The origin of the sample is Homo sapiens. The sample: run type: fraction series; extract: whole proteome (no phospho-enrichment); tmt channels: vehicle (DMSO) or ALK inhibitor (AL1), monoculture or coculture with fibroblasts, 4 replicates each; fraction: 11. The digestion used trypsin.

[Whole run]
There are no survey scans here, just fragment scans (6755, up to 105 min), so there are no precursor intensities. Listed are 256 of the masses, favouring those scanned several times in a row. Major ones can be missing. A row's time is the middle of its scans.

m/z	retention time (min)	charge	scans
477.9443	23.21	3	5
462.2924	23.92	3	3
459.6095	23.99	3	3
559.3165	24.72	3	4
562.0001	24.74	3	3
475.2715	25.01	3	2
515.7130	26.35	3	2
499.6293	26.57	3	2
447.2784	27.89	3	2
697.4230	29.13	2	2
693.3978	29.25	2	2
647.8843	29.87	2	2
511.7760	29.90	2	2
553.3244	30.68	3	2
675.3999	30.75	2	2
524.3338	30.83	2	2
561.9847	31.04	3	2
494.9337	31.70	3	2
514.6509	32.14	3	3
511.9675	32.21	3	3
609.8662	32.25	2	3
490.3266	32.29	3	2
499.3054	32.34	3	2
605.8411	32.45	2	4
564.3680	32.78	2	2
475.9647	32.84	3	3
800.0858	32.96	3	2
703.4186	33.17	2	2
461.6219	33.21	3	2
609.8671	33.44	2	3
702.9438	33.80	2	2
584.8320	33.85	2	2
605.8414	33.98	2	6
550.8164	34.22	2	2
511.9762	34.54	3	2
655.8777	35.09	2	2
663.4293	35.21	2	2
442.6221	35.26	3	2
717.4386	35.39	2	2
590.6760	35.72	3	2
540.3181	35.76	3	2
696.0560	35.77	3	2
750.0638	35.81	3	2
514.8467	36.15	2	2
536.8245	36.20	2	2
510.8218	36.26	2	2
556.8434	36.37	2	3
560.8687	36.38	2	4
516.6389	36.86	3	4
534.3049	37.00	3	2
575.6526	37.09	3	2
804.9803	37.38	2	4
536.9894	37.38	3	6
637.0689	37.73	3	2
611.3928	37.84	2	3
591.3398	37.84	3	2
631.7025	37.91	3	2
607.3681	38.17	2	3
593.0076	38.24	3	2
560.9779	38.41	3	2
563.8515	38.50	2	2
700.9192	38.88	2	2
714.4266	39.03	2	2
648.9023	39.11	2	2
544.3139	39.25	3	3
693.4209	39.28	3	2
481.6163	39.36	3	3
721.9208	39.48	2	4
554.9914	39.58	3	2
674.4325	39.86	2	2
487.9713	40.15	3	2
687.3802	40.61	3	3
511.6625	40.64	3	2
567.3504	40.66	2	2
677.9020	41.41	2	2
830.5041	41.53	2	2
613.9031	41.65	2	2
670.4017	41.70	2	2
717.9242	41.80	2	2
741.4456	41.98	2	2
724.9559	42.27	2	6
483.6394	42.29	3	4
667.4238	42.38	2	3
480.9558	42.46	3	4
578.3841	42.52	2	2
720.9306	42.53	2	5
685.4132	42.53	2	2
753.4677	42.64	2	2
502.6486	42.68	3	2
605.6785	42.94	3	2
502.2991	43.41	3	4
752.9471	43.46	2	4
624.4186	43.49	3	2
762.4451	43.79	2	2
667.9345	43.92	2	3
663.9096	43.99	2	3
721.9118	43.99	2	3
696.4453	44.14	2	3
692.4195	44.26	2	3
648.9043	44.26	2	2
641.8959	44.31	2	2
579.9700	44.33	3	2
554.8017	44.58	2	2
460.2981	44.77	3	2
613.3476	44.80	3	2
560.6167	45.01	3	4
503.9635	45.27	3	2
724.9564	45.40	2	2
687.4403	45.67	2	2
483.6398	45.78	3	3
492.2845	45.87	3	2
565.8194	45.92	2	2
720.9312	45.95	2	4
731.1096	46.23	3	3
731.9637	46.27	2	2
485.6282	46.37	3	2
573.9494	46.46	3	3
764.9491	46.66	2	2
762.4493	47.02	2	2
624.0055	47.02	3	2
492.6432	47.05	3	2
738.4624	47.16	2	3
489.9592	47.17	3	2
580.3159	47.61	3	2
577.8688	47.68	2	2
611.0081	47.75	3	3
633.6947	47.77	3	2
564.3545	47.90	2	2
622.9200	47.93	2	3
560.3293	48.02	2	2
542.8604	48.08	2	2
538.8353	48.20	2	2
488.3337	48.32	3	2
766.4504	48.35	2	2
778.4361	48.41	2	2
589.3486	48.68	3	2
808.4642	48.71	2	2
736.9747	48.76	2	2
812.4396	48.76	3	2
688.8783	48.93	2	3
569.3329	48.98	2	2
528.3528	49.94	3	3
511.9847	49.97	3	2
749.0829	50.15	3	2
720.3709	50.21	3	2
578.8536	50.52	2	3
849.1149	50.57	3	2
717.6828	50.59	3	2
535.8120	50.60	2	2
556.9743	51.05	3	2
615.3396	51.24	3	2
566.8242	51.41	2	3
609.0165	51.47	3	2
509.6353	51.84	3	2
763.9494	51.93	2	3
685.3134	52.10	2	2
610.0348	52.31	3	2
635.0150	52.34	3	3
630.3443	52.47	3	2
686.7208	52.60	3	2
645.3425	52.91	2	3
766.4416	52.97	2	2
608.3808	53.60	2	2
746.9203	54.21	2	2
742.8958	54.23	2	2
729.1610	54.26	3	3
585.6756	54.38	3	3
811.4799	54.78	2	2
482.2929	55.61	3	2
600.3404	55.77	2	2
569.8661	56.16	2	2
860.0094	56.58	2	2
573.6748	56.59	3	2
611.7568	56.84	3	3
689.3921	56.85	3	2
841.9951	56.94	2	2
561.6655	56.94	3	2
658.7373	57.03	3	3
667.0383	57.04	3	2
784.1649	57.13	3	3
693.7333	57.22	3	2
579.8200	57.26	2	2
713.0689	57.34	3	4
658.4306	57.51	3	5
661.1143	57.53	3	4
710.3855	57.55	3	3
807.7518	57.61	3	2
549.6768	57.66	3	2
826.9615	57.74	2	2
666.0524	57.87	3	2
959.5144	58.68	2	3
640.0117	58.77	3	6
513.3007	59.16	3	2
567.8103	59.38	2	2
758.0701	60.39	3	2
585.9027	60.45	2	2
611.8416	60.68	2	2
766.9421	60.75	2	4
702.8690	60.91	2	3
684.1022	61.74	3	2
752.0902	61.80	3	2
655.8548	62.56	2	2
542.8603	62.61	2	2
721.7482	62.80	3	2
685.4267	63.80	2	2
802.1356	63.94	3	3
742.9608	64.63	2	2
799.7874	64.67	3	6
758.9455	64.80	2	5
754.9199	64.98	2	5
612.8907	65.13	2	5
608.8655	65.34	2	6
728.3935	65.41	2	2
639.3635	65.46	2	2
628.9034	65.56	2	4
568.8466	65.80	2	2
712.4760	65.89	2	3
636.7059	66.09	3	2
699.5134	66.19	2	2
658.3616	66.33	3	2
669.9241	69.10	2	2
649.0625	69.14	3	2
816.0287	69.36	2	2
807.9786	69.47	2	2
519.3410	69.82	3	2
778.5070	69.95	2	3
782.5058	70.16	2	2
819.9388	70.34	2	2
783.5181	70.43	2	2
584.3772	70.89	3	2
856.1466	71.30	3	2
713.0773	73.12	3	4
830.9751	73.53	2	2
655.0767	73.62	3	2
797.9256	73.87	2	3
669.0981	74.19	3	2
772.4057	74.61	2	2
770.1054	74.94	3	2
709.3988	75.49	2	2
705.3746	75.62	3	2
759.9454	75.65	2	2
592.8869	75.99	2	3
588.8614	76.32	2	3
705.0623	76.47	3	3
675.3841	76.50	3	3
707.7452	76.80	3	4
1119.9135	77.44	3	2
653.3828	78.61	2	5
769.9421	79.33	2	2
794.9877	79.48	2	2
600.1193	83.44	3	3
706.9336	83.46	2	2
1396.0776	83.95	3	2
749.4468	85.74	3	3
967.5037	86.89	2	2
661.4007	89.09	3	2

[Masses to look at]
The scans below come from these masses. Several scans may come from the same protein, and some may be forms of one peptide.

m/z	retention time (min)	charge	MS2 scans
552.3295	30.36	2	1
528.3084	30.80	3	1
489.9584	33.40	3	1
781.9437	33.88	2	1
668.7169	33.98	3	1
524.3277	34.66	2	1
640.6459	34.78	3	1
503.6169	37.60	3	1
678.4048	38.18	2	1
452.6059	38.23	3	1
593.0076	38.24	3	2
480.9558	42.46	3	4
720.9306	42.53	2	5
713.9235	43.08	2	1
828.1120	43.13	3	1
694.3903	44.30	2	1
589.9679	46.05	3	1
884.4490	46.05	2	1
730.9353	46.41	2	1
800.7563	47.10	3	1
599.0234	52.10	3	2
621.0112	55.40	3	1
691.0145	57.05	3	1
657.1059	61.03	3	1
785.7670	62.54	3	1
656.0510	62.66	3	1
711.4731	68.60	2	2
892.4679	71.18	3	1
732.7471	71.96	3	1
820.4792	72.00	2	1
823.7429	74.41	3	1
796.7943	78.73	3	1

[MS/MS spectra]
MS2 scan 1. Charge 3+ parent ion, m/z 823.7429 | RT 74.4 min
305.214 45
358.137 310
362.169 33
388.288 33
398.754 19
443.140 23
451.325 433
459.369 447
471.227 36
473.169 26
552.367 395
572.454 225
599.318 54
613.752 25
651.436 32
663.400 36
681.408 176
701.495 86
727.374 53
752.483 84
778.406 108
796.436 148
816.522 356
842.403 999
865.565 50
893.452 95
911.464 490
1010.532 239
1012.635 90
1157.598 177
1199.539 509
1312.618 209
Identified fragments: 305.214 -> cleaved tag, 362.169 -> int(FVD), 471.227 -> int(PMEI), 473.169 -> int(DPME), 552.367 -> y2, 599.318 -> b2, 663.400 -> y3-H2O, 681.408 -> y3, 727.374 -> b3, 778.406 -> b4-CH4SO, 796.436 -> y4, 842.403 -> b4, 893.452 -> y5-H2O, 911.464 -> y5, 1010.532 -> y6, 1157.598 -> y7, 1199.539 -> b7, 1312.618 -> b8
Proposed peptide: [+304.2071]-FM[+15.9949]QDPMEIFVDDETK[+304.2071]
Confidence: 99%
Alternatives: -

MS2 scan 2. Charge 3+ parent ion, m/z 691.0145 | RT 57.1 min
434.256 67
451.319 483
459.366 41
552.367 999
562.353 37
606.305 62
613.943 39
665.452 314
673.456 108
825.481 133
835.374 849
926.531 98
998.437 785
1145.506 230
Identified fragments: 434.256 -> b1, 451.319 -> y1, 552.367 -> y2, 606.305 -> b3, 665.452 -> y3, 825.481 -> y4, 835.374 -> b5, 926.531 -> y5, 998.437 -> b6, 1145.506 -> b7
Proposed peptide: [+304.2071]-EGDNDYFTC[+57.0215]ITK[+304.2071]
Confidence: 99%
Alternatives: -

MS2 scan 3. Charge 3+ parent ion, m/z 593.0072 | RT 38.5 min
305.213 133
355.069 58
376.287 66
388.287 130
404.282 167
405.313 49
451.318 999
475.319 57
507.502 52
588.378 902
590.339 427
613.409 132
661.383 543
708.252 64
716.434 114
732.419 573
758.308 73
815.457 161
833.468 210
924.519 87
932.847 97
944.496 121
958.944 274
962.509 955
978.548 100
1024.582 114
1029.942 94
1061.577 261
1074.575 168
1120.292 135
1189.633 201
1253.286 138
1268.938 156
Identified fragments: 305.213 -> cleaved tag, 376.287 -> a1, 404.282 -> b1, 451.318 -> y1, 475.319 -> b2, 588.378 -> y2, 590.339 -> b3, 661.383 -> b4, 716.434 -> y3, 732.419 -> b5, 815.457 -> b6-H2O, 833.468 -> b6, 944.496 -> b7-H2O, 962.509 -> b7, 1061.577 -> b8, 1189.633 -> b9
Proposed peptide: [+304.2071]-VADAATEVQHK[+304.2071]
Confidence: 99%
Alternatives: -

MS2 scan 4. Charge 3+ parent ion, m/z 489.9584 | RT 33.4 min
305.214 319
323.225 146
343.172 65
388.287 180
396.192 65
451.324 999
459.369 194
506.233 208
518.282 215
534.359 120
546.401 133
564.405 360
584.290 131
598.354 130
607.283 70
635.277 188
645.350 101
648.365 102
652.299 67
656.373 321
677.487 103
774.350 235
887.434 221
Identified fragments: 305.214 -> cleaved tag, 343.172 -> b3, 396.192 -> b6++, 451.324 -> y1, 506.233 -> b4, 564.405 -> y2, 607.283 -> a5, 635.277 -> b5, 656.373 -> y8++, 677.487 -> y3, 774.350 -> b6-NH3, 887.434 -> b7-NH3
Proposed peptide: REGYERLLK[+304.2071]
Confidence: 99%
Alternatives: -

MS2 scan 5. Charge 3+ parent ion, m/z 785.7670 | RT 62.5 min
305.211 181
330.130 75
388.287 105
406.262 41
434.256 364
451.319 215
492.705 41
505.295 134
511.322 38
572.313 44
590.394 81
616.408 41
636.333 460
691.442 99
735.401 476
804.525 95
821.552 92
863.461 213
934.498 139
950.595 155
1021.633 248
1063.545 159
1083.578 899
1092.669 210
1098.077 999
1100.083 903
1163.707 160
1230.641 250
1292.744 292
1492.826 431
Identified fragments: 330.130 -> int(AEE), 406.262 -> a1, 434.256 -> b1, 451.319 -> y1, 505.295 -> b2, 511.322 -> y6++, 590.394 -> y2-NH3, 636.333 -> b3, 691.442 -> y3-NH3, 735.401 -> b4, 804.525 -> y4-NH3, 821.552 -> y4, 863.461 -> b5, 934.498 -> b6, 950.595 -> y5, 1021.633 -> y6, 1063.545 -> b7, 1092.669 -> y7, 1163.707 -> y8, 1292.744 -> y9, 1492.826 -> y11
Proposed peptide: [+304.2071]-EAMVQAEEAAAEITRK[+304.2071]
Confidence: 99%
Alternatives: -

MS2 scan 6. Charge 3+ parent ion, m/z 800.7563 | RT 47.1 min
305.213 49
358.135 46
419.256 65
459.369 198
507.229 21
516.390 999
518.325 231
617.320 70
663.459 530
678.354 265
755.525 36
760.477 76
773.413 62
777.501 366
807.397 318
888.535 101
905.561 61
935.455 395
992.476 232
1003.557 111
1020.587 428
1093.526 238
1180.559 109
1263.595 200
Identified fragments: no ion series assigned
Proposed peptide: unidentified

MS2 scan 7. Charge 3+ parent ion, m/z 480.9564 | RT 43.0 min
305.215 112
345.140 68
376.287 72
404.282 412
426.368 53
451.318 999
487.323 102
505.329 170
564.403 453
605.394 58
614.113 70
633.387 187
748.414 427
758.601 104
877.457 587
Identified fragments: 305.215 -> cleaved tag, 345.140 -> int(TQD), 376.287 -> a1, 404.282 -> b1, 451.318 -> y1, 487.323 -> b2-H2O, 505.329 -> b2, 564.403 -> y2, 605.394 -> a3, 633.387 -> b3, 748.414 -> b4, 877.457 -> b5
Proposed peptide: [+304.2071]-VTQDELK[+304.2071]
Confidence: 99%
Alternatives: -

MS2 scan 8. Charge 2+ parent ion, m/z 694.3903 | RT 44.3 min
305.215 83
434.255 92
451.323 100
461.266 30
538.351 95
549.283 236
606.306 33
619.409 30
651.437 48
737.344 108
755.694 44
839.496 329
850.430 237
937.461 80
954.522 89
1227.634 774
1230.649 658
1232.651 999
Identified fragments: 305.215 -> cleaved tag, 434.255 -> b1, 451.323 -> y1, 538.351 -> y2, 549.283 -> b2, 606.306 -> b3, 651.437 -> y3, 737.344 -> b4, 839.496 -> y5, 850.430 -> b5, 937.461 -> b6, 954.522 -> y6
Proposed peptide: [+304.2071]-EDGMLSK[+304.2071]
Confidence: 99%
Alternatives: -

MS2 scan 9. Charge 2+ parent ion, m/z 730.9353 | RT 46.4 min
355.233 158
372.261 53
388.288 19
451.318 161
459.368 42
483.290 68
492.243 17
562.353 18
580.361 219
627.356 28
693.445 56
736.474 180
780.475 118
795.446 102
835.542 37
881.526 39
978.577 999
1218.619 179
Identified fragments: 355.233 -> b3, 451.318 -> y1, 483.290 -> b4, 562.353 -> y2-H2O, 580.361 -> y2, 693.445 -> y3, 780.475 -> y4, 978.577 -> y6
Proposed peptide: IQLQPTSIEK[+304.2071]
Confidence: 99%
Alternatives: -

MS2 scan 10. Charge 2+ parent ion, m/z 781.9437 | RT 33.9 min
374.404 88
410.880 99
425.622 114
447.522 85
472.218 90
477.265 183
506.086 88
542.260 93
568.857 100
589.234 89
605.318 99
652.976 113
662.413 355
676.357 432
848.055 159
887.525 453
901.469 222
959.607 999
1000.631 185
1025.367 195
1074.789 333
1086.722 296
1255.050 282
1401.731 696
Identified fragments: 477.265 -> b2, 605.318 -> b4, 662.413 -> y4, 676.357 -> b5, 887.525 -> y7, 901.469 -> b8
Proposed peptide: [+304.2071]-GDAGAPGAPGGK[+304.2071]
Confidence: 90%
Alternatives: -

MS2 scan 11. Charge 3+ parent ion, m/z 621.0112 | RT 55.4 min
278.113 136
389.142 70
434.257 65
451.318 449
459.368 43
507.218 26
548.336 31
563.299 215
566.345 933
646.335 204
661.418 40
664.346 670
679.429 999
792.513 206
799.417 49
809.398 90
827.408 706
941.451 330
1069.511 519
Identified fragments: 278.113 -> int(YN), 434.257 -> b1, 451.318 -> y1, 507.218 -> int(TYNQ), 548.336 -> y2-H2O, 563.299 -> b2, 566.345 -> y2, 646.335 -> b3-H2O, 661.418 -> y3-H2O, 664.346 -> b3, 679.429 -> y3, 792.513 -> y4, 799.417 -> a4, 809.398 -> b4-H2O, 827.408 -> b4, 941.451 -> b5, 1069.511 -> b6
Proposed peptide: [+304.2071]-EETYNQLLDK[+304.2071]
Confidence: 99%
Alternatives: -

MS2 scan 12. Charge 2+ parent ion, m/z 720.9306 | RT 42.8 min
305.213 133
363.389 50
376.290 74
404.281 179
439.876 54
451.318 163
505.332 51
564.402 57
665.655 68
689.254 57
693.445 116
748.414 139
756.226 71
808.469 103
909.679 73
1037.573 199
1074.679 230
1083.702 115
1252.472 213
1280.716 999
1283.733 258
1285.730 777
The same neutral mass as scan 7, at another charge and at about the same time. The peaks in common include that scan's b1, b2, b4, y1 and y2.
Identified fragments: 305.213 -> cleaved tag, 376.290 -> a1, 404.281 -> b1, 451.318 -> y1, 505.332 -> b2, 564.402 -> y2, 693.445 -> y3, 748.414 -> b4, 808.469 -> y4, 1037.573 -> y6
Proposed peptide: [+304.2071]-VTQDELK[+304.2071]
Confidence: 99%
Alternatives: -

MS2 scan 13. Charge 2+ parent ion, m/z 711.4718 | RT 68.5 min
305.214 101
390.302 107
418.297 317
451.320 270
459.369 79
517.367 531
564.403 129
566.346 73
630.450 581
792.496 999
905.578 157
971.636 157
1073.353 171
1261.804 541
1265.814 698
Identified fragments: 305.214 -> cleaved tag, 390.302 -> a1, 418.297 -> b1, 451.320 -> y1, 517.367 -> b2, 564.403 -> y2, 630.450 -> b3, 792.496 -> y4, 905.578 -> y5, 971.636 -> b6
Proposed peptide: [+304.2071]-LVLPMIK[+304.2071]
Confidence: 99%
Alternatives: -

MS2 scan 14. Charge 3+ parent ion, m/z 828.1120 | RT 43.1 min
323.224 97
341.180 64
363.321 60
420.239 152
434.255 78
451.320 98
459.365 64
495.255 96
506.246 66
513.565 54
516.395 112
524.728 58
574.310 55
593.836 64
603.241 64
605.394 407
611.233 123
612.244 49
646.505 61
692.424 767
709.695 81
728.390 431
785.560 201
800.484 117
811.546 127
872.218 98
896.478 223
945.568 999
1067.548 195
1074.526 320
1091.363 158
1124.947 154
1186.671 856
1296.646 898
Identified fragments: 341.180 -> int(SPGV), 420.239 -> b1, 451.320 -> y1, 495.255 -> int(PGSPGV), 574.310 -> b3, 593.836 -> y10++, 605.394 -> y3, 692.424 -> y4, 728.390 -> b5, 896.478 -> b7, 945.568 -> y7, 1067.548 -> b9, 1186.671 -> y10, 1296.646 -> b12
Proposed peptide: [+304.2071]-DGPPGPAGNTGAPGSPGVSGPK[+304.2071]
Confidence: 90%
Alternatives: -

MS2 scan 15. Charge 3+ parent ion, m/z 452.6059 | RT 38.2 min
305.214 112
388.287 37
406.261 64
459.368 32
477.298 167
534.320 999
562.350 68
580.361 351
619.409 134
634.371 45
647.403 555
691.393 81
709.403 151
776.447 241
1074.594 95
Identified fragments: 305.214 -> cleaved tag, 406.261 -> b1, 477.298 -> b2, 534.320 -> b3, 562.350 -> y2-H2O, 580.361 -> y2, 619.409 -> a4, 647.403 -> b4, 691.393 -> y3-H2O, 709.403 -> y3, 776.447 -> b5
Proposed peptide: [+304.2071]-TAGLEEK[+304.2071]
Confidence: 99%
Alternatives: -

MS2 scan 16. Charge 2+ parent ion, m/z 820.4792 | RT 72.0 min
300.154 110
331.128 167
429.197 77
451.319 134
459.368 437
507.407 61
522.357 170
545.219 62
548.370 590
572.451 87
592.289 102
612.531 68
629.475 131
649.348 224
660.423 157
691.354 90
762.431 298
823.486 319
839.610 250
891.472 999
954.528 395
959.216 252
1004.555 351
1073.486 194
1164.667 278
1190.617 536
Identified fragments: no ion series assigned
Proposed peptide: no peptide assigned

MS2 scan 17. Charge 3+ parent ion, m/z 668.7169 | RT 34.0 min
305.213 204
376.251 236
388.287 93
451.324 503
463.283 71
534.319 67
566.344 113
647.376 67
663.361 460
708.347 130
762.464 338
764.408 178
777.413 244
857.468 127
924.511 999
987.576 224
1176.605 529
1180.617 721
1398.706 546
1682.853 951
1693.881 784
Identified fragments: 305.213 -> cleaved tag, 376.251 -> b1, 463.283 -> b2, 534.319 -> b3, 566.344 -> y2, 663.361 -> b4, 762.464 -> y4, 764.408 -> b5, 777.413 -> b12++, 987.576 -> y6
Proposed peptide: [+304.2071]-ASAETPRPQPVDK[+304.2071]
Confidence: 99%
Alternatives: -

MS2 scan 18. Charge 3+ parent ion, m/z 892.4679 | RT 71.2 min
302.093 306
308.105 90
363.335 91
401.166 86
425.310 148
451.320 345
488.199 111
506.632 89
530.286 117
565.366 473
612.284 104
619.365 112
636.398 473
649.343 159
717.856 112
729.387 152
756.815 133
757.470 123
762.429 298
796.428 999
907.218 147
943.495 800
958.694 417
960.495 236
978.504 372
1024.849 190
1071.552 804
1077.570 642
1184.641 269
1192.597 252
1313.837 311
Identified fragments: 308.105 -> int(FC[+57.0215]), 401.166 -> int(VDEG), 451.320 -> y1, 565.366 -> y2, 619.365 -> y3-NH3, 636.398 -> y3, 649.343 -> b3, 762.429 -> b4, 796.428 -> y4, 943.495 -> y5, 960.495 -> b6-H2O, 978.504 -> b6, 1071.552 -> y6, 1077.570 -> b7, 1184.641 -> y7, 1192.597 -> b8
Proposed peptide: [+304.2071]-SQELESVDEGLLQFC[+57.0215]ANK[+304.2071]
Confidence: 99%
Alternatives: -

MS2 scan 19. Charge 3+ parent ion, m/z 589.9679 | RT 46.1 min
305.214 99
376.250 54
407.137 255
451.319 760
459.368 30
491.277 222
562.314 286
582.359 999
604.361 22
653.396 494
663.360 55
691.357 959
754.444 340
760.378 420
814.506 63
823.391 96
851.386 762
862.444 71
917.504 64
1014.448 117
Identified fragments: 305.214 -> cleaved tag, 376.250 -> b1, 451.319 -> y1, 491.277 -> b2, 562.314 -> b3, 582.359 -> y2, 653.396 -> y3, 663.360 -> a4, 691.357 -> b4, 754.444 -> y4, 823.391 -> a5, 851.386 -> b5, 917.504 -> y5, 1014.448 -> b6
Proposed peptide: [+304.2071]-ADAEC[+57.0215]YTAMK[+304.2071]
Confidence: 99%
Alternatives: -

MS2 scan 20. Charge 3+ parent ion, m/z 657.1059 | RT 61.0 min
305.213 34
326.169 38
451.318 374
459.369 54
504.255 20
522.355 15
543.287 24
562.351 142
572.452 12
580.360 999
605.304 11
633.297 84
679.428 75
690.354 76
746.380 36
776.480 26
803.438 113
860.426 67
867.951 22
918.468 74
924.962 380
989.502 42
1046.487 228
Identified fragments: no ion series assigned
Proposed peptide: unidentified

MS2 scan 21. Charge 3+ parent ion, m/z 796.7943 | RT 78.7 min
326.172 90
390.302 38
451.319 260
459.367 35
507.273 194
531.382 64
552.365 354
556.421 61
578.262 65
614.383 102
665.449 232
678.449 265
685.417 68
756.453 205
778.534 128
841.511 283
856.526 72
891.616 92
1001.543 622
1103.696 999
Identified fragments: 326.172 -> int(PDL), 390.302 -> a1, 451.319 -> y1, 531.382 -> b2, 552.365 -> y2, 665.449 -> y3, 678.449 -> b3, 778.534 -> y4, 841.511 -> b4, 891.616 -> y5, 1001.543 -> b5, 1103.696 -> y7
Proposed peptide: [+304.2071]-ILFYC[+57.0215]HFPDLLLTK[+304.2071]
Confidence: 99%
Alternatives: -

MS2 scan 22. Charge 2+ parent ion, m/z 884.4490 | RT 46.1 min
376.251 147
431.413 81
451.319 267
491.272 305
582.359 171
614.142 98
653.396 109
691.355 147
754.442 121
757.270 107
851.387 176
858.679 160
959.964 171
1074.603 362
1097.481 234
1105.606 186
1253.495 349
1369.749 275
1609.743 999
Same neutral mass as scan 19, at another charge and at about the same time. Shared peaks include that scan's b1, b4, b5, y1, y2, y3 and y4.
Identified fragments: 376.251 -> b1, 451.319 -> y1, 582.359 -> y2, 653.396 -> y3, 691.355 -> b4, 754.442 -> y4, 851.387 -> b5, 1097.481 -> b7-H2O
Proposed peptide: [+304.2071]-ADAEC[+57.0215]YTAMK[+304.2071]
Confidence: 99%
Alternatives: -

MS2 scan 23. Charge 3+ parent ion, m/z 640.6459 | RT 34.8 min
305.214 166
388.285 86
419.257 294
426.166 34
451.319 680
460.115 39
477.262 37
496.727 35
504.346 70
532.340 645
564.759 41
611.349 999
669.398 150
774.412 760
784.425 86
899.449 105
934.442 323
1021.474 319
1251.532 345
Identified fragments: 305.214 -> cleaved tag, 419.257 -> b1, 451.319 -> y1, 504.346 -> a2, 532.340 -> b2, 564.759 -> b7-H2O++, 611.349 -> y2, 669.398 -> b3, 774.412 -> y3, 784.425 -> b4, 899.449 -> b5, 934.442 -> y4, 1021.474 -> y5, 1251.532 -> y7
Proposed peptide: [+304.2071]-NLHDDSC[+57.0215]YC[+57.0215]K[+304.2071]
Confidence: 99%
Alternatives: -

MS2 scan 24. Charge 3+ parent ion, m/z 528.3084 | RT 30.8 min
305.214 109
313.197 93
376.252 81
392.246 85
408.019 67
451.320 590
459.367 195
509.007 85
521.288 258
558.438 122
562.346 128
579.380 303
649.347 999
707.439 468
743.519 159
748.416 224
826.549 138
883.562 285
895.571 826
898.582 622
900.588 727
Identified fragments: 305.214 -> cleaved tag, 392.246 -> b1, 451.320 -> y1, 521.288 -> b2, 562.346 -> y2-NH3, 579.380 -> y2, 649.347 -> b3, 707.439 -> y4, 748.416 -> b4
Proposed peptide: [+304.2071]-SEQVQGAQK[+304.2071]
Confidence: 99%
Alternatives: -

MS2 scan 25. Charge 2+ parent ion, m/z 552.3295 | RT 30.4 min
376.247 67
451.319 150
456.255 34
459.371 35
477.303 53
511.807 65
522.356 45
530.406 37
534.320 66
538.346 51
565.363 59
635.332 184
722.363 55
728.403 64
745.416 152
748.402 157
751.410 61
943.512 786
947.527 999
Identified fragments: 376.247 -> b1, 456.255 -> y4-NH3, 477.303 -> b2, 534.320 -> b3, 728.403 -> y7, 745.416 -> b5
Proposed peptide: [+304.2071]-ATGPNLAR
Confidence: 90%
Alternatives: -

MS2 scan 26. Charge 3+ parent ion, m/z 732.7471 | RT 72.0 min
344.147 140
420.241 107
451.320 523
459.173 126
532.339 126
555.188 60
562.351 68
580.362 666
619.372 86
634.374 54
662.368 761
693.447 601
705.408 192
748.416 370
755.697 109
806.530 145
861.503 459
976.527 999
Identified fragments: 344.147 -> int(DLD), 451.320 -> y1, 459.173 -> int(DLDD), 532.339 -> b2, 562.351 -> y2-H2O, 580.362 -> y2, 619.372 -> b3, 693.447 -> y3, 748.416 -> b4, 806.530 -> y4, 861.503 -> b5, 976.527 -> b6
Proposed peptide: [+304.2071]-LNSELDLDDAILEK[+304.2071]
Confidence: 99%
Alternatives: -

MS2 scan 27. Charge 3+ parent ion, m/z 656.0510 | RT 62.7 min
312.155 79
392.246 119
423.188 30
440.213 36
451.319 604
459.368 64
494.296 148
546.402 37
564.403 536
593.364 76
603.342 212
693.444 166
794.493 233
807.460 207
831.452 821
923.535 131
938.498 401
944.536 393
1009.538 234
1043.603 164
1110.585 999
Identified fragments: 392.246 -> b1, 440.213 -> int(PNLD), 451.319 -> y1, 564.403 -> y2, 603.342 -> b3, 693.444 -> y3, 794.493 -> y4, 831.452 -> b5, 923.535 -> y5, 944.536 -> b6, 1043.603 -> b7
Proposed peptide: [+304.2071]-SPNLDLVETEIK[+304.2071]
Confidence: 99%
Alternatives: -

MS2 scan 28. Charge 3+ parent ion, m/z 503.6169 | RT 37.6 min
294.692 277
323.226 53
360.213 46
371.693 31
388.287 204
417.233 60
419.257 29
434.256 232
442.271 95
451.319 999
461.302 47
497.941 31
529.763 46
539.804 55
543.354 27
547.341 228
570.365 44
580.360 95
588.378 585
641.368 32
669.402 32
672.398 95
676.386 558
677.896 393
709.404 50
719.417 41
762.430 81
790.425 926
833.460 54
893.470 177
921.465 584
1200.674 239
Identified fragments: 294.692 -> y2++, 360.213 -> y3++, 417.233 -> y4++, 434.256 -> b1, 451.319 -> y1, 497.941 -> parent-NH3+++, 529.763 -> b6++, 547.341 -> b2, 570.365 -> y2-H2O, 588.378 -> y2, 676.386 -> b3, 719.417 -> y3, 762.430 -> a4, 790.425 -> b4, 833.460 -> y4, 893.470 -> a5, 921.465 -> b5
Proposed peptide: [+304.2071]-ELENMHK[+304.2071]
Confidence: 99%
Alternatives: -

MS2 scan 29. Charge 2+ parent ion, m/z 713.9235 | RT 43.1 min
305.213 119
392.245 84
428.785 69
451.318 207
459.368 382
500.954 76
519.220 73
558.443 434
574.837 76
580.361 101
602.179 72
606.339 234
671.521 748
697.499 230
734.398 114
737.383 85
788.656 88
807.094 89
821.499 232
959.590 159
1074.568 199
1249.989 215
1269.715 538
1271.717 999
Identified fragments: 305.213 -> cleaved tag, 392.245 -> b1, 451.318 -> y1, 580.361 -> y2, 606.339 -> b3, 734.398 -> b4, 821.499 -> y4
Proposed peptide: [+304.2071]-SVDQLEK[+304.2071]
Confidence: 99%
Alternatives: -

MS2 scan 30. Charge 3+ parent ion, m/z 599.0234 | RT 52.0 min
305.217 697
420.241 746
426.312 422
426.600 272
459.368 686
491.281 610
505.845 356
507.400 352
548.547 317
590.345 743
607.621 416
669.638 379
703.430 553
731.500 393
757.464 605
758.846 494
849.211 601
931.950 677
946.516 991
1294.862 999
Identified fragments: 420.241 -> b1, 491.281 -> b2, 590.345 -> b3, 703.430 -> b4, 946.516 -> b6
Proposed peptide: [+304.2071]-DAVIQDLERK[+304.2071]
Confidence: 98%
Alternatives: -

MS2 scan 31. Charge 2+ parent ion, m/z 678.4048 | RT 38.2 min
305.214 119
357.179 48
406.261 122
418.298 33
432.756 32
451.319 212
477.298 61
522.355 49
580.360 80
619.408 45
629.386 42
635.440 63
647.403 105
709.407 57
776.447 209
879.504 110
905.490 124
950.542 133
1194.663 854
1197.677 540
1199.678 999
Same neutral mass as scan 15, in a different charge state and at about the same time. Recurring here: that scan's b1, b2, b4, b5, y2 and y3.
Identified fragments: 305.214 -> cleaved tag, 406.261 -> b1, 451.319 -> y1, 477.298 -> b2, 580.360 -> y2, 619.408 -> a4, 629.386 -> b4-H2O, 647.403 -> b4, 709.407 -> y3, 776.447 -> b5, 879.504 -> y5, 905.490 -> b6, 950.542 -> y6
Proposed peptide: [+304.2071]-TAGLEEK[+304.2071]
Confidence: 99%
Alternatives: -

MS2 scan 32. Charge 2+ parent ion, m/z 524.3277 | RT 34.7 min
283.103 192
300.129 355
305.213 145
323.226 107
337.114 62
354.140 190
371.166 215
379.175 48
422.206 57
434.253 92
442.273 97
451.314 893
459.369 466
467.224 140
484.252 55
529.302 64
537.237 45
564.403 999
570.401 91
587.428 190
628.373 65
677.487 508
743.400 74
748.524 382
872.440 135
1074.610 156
Identified fragments: 283.103 -> b3-NH3, 300.129 -> b3, 305.213 -> cleaved tag, 354.140 -> b4-NH3, 371.166 -> b4, 451.314 -> y1, 467.224 -> b5-NH3, 484.252 -> b5, 564.403 -> y2, 677.487 -> y3, 748.524 -> y4
Proposed peptide: NGQALLK[+304.2071]
Confidence: 95%
Alternatives: -

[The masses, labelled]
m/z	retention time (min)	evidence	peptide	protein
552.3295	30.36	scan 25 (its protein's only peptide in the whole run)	[+304.2071]-ATGPNLAR	PSTPIP2 (rests on one peptide)
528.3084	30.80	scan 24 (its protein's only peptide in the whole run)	[+304.2071]-SEQVQGAQK[+304.2071]	JAK1 (rests on one peptide)
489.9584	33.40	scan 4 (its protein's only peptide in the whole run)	REGYERLLK[+304.2071]	FTL (rests on one peptide)
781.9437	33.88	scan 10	[+304.2071]-GDAGAPGAPGGK[+304.2071]	COL3A1
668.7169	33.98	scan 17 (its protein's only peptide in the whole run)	[+304.2071]-ASAETPRPQPVDK[+304.2071]	RNF214 (rests on one peptide)
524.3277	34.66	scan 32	NGQALLK[+304.2071]	MACF1
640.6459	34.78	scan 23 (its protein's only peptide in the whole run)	[+304.2071]-NLHDDSC[+57.0215]YC[+57.0215]K[+304.2071]	OSBPL3 (rests on one peptide)
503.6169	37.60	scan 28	[+304.2071]-ELENMHK[+304.2071]	MACF1
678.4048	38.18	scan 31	[+304.2071]-TAGLEEK[+304.2071]	IPO5
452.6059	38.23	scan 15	[+304.2071]-TAGLEEK[+304.2071]	IPO5
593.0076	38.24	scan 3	[+304.2071]-VADAATEVQHK[+304.2071]	CEP170
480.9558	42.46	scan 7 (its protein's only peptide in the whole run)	[+304.2071]-VTQDELK[+304.2071]	NCL (rests on one peptide)
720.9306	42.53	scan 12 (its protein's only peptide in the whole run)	[+304.2071]-VTQDELK[+304.2071]	NCL (rests on one peptide)
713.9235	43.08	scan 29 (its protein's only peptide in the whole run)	[+304.2071]-SVDQLEK[+304.2071]	NAT10 (rests on one peptide)
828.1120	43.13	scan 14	[+304.2071]-DGPPGPAGNTGAPGSPGVSGPK[+304.2071]	COL3A1
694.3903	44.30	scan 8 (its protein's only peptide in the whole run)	[+304.2071]-EDGMLSK[+304.2071]	C3 of Bos taurus, a contaminant (rests on one peptide)
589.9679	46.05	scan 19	[+304.2071]-ADAEC[+57.0215]YTAMK[+304.2071]	ERLIN2
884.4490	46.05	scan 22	[+304.2071]-ADAEC[+57.0215]YTAMK[+304.2071]	ERLIN2
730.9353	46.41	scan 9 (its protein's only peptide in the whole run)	IQLQPTSIEK[+304.2071]	GMPPB (rests on one peptide)
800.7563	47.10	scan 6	unknown	-
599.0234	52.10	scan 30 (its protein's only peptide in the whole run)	[+304.2071]-DAVIQDLERK[+304.2071]	PALLD (rests on one peptide)
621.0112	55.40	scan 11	[+304.2071]-EETYNQLLDK[+304.2071]	MACF1
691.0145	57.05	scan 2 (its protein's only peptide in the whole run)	[+304.2071]-EGDNDYFTC[+57.0215]ITK[+304.2071]	DNAJC2 (rests on one peptide)
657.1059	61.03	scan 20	unknown	-
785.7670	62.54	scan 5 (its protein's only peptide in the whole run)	[+304.2071]-EAMVQAEEAAAEITRK[+304.2071]	NOP56 (rests on one peptide)
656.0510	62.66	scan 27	[+304.2071]-SPNLDLVETEIK[+304.2071]	RAB3GAP2
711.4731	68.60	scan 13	[+304.2071]-LVLPMIK[+304.2071]	IPO5
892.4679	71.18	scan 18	[+304.2071]-SQELESVDEGLLQFC[+57.0215]ANK[+304.2071]	RAB3GAP2
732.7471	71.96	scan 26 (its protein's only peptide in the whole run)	[+304.2071]-LNSELDLDDAILEK[+304.2071]	RMND1 (rests on one peptide)
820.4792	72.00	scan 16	unknown	-
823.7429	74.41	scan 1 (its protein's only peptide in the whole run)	[+304.2071]-FM[+15.9949]QDPMEIFVDDETK[+304.2071]	DDX39B (rests on one peptide)
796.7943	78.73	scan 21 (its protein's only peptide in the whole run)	[+304.2071]-ILFYC[+57.0215]HFPDLLLTK[+304.2071]	ALG2 (rests on one peptide)

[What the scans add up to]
- Scans 10 and 14: 2 peptides of Collagen alpha-1(III) chain (COL3A1, P02461). These scans cover residues 663-674 and 902-923 of its 1466 residues.
- Scans 11, 28 and 32: 3 peptides of Microtubule-actin cross-linking factor 1, isoforms 1/2/3/4/5 (MACF1, Q9UPN3). These scans cover residues 3904-3910, 5516-5522 and 6386-6395 of its 7388 residues.
- Scans 13, 15 and 31: 2 peptides of Importin-5 (IPO5, O00410). These scans cover residues 354-360 and 672-678 of its 1097 residues.
- Scans 18 and 27: 2 peptides of Rab3 GTPase-activating protein non-catalytic subunit (RAB3GAP2, Q9H2M9). These scans cover residues 568-579 and 622-639 of its 1393 residues.